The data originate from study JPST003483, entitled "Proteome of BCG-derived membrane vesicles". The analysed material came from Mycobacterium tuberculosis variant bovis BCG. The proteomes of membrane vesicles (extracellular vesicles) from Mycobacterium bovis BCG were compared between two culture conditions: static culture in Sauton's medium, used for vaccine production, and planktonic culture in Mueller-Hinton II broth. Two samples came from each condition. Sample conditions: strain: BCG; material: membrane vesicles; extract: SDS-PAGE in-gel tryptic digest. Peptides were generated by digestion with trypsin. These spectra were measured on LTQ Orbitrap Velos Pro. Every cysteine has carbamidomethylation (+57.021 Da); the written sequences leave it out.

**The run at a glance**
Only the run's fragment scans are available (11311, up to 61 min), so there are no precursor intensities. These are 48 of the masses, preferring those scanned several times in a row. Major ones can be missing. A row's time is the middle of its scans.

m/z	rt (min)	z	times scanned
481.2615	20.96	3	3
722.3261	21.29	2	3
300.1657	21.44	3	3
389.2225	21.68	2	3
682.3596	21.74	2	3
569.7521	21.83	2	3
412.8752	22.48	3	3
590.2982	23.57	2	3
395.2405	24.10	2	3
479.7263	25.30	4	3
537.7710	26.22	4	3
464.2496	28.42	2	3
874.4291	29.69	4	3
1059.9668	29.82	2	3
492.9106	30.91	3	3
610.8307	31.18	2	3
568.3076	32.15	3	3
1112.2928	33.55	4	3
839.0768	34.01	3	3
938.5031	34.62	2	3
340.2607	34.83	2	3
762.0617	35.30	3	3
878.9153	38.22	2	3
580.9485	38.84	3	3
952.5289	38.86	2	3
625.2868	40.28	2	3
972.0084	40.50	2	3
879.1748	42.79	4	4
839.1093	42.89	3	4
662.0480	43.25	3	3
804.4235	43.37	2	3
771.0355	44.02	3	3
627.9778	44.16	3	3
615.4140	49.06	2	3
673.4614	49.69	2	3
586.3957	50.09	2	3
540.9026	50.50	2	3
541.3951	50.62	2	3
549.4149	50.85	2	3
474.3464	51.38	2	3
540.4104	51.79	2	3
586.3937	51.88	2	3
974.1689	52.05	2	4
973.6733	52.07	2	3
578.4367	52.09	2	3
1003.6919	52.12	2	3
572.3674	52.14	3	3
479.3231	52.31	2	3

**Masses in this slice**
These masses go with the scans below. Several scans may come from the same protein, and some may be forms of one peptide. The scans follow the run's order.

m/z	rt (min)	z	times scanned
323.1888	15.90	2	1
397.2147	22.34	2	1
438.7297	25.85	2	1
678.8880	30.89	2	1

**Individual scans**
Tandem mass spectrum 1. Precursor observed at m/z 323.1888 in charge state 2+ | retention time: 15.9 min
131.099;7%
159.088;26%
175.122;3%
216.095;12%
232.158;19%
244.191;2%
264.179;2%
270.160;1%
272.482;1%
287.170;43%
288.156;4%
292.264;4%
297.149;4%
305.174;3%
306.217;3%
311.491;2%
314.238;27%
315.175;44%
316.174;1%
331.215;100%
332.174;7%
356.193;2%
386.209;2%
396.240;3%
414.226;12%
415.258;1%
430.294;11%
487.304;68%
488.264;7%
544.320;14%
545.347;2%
Putative IDs:
  TGGVVGR: firm, 99%
Ions assigned: 175.12 -> y1, 216.10 -> b3, 297.15 -> b4-H2O, 315.18 -> b4, 316.17 -> b4 isotope, 331.22 -> y3, 396.24 -> b5-H2O, 414.23 -> b5, 430.29 -> y4, 487.30 -> y5, 544.32 -> y6

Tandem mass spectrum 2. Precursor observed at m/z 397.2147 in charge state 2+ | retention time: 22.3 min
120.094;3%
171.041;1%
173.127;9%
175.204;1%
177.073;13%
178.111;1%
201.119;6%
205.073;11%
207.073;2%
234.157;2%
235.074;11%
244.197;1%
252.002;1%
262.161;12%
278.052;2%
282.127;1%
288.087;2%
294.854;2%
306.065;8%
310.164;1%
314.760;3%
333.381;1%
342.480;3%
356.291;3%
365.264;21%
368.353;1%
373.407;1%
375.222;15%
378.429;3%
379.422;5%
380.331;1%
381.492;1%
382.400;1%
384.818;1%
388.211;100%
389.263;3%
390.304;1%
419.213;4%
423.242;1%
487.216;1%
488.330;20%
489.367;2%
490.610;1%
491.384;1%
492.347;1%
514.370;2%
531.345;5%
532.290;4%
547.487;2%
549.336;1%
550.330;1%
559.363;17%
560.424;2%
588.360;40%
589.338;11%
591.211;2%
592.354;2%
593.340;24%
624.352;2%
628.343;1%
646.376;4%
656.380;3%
Putative IDs:
  M[Oxidation]SALLSR: firm, 99%
Ions assigned: 207.07 -> a2, 235.07 -> b2, 262.16 -> y2, 375.22 -> y3, 388.21 -> parent-H2O^2, 419.21 -> b4, 488.33 -> y4, 532.29 -> b5, 559.36 -> y5, 646.38 -> y6

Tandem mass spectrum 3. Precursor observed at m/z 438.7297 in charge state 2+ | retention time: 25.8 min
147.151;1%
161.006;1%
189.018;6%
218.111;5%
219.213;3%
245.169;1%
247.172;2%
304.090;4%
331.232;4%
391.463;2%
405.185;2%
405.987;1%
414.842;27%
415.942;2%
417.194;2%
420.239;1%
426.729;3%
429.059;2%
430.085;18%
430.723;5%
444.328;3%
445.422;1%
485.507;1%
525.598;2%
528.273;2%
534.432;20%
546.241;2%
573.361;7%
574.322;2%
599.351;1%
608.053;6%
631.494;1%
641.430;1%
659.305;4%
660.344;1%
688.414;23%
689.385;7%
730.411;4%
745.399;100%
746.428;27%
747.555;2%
Putative IDs:
  MGDELLAK: firm, 99%
Ions assigned: 304.09 -> b3, 331.23 -> y3, 444.33 -> y4, 546.24 -> b5, 573.36 -> y5, 659.31 -> b6, 688.41 -> y6, 745.40 -> y7

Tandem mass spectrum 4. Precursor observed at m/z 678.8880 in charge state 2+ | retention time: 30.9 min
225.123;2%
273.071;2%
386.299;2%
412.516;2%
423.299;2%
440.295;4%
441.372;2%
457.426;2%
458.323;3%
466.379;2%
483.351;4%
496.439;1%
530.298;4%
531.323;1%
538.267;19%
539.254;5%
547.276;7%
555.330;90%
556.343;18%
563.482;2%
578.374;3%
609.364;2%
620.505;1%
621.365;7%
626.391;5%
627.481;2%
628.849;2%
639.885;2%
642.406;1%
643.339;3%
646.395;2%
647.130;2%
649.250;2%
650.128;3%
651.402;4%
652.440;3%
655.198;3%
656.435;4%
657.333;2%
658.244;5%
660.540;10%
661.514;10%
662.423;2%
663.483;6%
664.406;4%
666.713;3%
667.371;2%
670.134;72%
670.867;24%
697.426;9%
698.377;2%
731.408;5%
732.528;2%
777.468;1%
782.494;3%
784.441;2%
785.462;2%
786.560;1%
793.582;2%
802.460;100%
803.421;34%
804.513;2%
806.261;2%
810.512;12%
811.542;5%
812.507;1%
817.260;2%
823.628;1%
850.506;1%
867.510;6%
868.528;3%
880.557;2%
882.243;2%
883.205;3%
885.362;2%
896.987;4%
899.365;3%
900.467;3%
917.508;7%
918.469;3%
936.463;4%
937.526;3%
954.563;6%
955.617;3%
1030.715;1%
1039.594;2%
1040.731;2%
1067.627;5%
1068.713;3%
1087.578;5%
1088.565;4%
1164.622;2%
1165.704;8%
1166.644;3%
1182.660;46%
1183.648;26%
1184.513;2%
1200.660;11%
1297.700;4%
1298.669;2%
Putative IDs:
  RLGLDAALGSIDR: firm, 99%
Ions assigned: 440.30 -> b4, 547.28 -> y5, 555.33 -> b5, 556.34 -> b5 isotope, 643.34 -> y6-NH3, 697.43 -> b7, 731.41 -> y7, 782.49 -> a8, 784.44 -> y8-H2O, 802.46 -> y8, 810.51 -> b8, 850.51 -> b9-NH3, 867.51 -> b9, 868.53 -> b9 isotope, 900.47 -> y9-NH3, 937.53 -> b10-NH3, 954.56 -> b10, 1067.63 -> b11, 1087.58 -> y11, 1088.57 -> y11 isotope, 1164.62 -> b12-H2O, 1182.66 -> b12, 1183.65 -> y12-NH3, 1200.66 -> y12

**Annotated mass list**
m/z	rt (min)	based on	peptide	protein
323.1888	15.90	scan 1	TGGVVGR	nnr
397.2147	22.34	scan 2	M[Oxidation]SALLSR	Putative membrane-anchored protein (A0A045IUC9)
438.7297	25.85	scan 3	MGDELLAK	rocA
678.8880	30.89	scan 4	RLGLDAALGSIDR	fadI